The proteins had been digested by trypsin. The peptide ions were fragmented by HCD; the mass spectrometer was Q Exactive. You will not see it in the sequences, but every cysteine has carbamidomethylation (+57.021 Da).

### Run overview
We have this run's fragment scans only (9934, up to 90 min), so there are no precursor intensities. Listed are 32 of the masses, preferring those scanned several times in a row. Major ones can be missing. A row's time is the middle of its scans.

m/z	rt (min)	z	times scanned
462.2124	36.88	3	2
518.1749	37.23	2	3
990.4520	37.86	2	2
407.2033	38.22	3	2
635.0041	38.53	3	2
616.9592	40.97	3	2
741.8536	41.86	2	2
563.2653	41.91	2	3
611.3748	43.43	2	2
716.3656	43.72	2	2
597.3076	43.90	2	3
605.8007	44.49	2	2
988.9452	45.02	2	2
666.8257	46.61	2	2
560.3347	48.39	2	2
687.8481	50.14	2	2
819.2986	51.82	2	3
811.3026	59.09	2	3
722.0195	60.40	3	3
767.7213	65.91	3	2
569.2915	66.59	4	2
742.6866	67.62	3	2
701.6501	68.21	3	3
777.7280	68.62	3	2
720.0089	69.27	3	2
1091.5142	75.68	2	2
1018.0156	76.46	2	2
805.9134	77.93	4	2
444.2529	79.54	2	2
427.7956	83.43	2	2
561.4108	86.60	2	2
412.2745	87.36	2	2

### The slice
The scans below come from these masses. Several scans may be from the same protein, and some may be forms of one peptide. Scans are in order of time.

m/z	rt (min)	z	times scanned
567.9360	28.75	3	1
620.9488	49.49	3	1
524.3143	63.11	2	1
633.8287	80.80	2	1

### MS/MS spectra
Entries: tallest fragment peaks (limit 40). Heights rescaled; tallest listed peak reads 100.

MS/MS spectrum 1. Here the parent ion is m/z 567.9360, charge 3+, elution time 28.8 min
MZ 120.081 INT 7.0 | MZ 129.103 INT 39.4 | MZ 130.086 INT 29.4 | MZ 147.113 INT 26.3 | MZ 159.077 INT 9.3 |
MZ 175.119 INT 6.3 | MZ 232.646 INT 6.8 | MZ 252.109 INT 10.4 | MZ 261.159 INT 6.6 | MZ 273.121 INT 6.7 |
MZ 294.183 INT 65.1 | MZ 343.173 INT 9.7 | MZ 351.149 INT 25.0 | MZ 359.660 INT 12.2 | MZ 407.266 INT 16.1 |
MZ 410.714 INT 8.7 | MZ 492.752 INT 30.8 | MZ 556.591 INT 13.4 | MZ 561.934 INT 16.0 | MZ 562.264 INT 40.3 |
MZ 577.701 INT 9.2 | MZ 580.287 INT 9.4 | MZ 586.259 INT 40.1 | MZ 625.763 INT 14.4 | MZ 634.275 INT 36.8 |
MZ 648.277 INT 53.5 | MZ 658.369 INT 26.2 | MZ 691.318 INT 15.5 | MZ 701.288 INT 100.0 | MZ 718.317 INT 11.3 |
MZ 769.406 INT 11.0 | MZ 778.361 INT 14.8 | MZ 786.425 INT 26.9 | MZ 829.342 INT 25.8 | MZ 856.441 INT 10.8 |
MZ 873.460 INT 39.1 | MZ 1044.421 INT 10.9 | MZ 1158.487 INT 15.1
Assigned peaks: 147.11 is y1 | 294.18 is y2 | 407.27 is y3 | 658.37 is y5 | 786.43 is y6 | 873.46 is y7 | 343.17 is b3 | 586.26 is b5 | 701.29 is b6 | 351.15 is b6^2 | 829.34 is b7 | 1044.42 is b9 | 1158.49 is b10 | 648.28 is b11^2 | 778.36 is b13^2 | 129.10 is y1-H2O | 130.09 is y1-NH3 | 769.41 is y6-NH3 | 856.44 is y7-NH3 | 492.75 is y8-NH3^2 | 159.08 is a2 | 561.93 is parent-H2O^3 | 562.26 is parent-NH3^3 | 252.11 is int(NH) | 261.16 is int(IF) | 120.08 is Imm-F
ID: DARENDQSQNHIFK - 99%

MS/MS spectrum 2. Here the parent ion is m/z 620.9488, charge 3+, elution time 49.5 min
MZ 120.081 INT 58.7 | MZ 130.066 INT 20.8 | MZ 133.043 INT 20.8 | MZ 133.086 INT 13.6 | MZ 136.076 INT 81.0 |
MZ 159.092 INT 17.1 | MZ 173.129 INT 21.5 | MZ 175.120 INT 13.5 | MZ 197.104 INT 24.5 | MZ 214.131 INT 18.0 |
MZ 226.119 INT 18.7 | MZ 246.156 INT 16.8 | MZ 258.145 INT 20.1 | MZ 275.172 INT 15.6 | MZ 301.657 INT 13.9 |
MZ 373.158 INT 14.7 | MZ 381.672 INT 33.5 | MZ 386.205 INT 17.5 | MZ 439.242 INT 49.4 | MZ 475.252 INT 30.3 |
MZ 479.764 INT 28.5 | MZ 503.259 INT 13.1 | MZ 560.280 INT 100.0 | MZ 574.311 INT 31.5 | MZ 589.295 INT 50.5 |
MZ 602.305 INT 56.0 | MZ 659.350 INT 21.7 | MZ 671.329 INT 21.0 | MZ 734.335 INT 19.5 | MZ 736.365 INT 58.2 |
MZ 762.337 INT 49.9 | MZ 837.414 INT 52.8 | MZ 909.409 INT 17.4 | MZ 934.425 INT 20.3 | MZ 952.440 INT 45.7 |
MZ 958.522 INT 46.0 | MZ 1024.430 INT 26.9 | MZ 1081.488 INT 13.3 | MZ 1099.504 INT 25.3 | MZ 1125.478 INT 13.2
Assigned peaks: 275.17 is y2 | 475.25 is y4 | 589.30 is y5 | 736.37 is y6 | 837.41 is y7 | 952.44 is y8 | 1099.50 is y9 | 214.13 is b2 | 439.24 is b4 | 602.31 is b5 | 301.66 is b5^2 | 762.34 is b6 | 381.67 is b6^2 | 909.41 is b7 | 1024.43 is b8 | 1125.48 is b9 | 258.15 is y2-NH3 | 386.21 is y3-H2O | 934.43 is y8-H2O | 1081.49 is y9-H2O | 197.10 is b2-NH3 | 373.16 is b6-NH3^2 | 574.31 is a5 | 226.12 is int(PQ) | 120.08 is Imm-F | 133.04 is Imm-C(cam) | 136.08 is Imm-Y
ID: GRPQYCFDTFNAEQK - 99%

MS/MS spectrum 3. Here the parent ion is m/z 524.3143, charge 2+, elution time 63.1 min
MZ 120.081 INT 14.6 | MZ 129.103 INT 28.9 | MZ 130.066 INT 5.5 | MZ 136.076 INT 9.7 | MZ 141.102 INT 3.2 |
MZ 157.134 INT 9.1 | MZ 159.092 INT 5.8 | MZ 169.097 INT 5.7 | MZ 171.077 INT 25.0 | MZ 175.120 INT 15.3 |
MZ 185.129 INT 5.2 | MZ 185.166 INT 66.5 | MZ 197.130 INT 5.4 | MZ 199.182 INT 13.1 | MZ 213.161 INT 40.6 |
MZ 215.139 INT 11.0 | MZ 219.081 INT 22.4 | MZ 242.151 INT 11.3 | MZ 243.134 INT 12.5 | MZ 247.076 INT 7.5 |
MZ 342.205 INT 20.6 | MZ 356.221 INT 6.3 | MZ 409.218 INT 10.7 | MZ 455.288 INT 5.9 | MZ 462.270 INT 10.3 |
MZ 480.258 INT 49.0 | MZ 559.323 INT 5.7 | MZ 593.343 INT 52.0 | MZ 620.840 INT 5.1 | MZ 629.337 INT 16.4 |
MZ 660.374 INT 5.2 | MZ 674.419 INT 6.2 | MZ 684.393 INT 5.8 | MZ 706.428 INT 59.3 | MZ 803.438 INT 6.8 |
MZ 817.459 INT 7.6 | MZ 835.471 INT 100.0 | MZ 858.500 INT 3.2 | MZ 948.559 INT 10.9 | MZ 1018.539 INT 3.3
Assigned peaks: 175.12 is y1 | 409.22 is y3 | 480.26 is y4 | 593.34 is y5 | 706.43 is y6 | 835.47 is y7 | 948.56 is y8 | 213.16 is b2 | 342.21 is b3 | 455.29 is b4 | 817.46 is y7-H2O | 185.17 is a2 | 157.13 is int(IA-CO) | 185.13 is int(IA) | 215.14 is int(LE-CO) | 243.13 is int(LE) | 356.22 is int(LEL) | 136.08 is Imm-Y
ID: VLELIAAYR - 99%

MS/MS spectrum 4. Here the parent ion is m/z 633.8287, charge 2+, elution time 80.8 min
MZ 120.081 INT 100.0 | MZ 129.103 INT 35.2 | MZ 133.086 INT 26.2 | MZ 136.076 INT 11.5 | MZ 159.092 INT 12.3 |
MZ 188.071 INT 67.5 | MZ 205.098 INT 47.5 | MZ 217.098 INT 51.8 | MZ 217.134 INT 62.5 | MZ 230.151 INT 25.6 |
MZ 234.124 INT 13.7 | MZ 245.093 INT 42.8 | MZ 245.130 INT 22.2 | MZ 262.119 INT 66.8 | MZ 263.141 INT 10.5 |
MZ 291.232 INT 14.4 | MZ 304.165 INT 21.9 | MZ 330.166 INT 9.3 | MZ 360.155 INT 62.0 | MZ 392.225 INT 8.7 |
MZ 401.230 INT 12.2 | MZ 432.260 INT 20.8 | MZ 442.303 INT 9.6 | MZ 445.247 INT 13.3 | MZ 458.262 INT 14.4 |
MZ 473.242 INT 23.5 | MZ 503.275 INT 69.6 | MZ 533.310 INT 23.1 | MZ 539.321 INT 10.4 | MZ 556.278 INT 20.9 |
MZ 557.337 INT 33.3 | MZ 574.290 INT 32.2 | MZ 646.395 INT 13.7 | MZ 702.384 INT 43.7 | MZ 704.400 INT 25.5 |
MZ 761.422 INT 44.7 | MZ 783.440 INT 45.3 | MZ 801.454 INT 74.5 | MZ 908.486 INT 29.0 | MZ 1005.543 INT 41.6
Assigned peaks: 205.10 is y1 | 304.17 is y2 | 432.26 is y3 | 533.31 is y4 | 646.40 is y5 | 761.42 is y6 | 908.49 is y7 | 1005.54 is y8 | 503.28 is y8^2 | 262.12 is b2 | 245.09 is b2-NH3 | 473.24 is b8-H2O^2 | 234.12 is a2 | 217.13 is int(PF-CO) | 230.15 is int(TK) | 245.13 is int(PF) | 330.17 is int(DLT) | 360.16 is int(PFD) | 442.30 is int(LTKV) | 458.26 is int(DLTK) | 574.29 is int(PFDLT) | 702.38 is int(PFDLTK) | 120.08 is Imm-F | 159.09 is Imm-W
ID: FNPFDLTKVW - 99%

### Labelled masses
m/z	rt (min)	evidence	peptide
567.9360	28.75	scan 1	DARENDQSQNHIFK
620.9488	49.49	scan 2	GRPQYCFDTFNAEQK
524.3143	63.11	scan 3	VLELIAAYR
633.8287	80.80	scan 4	FNPFDLTKVW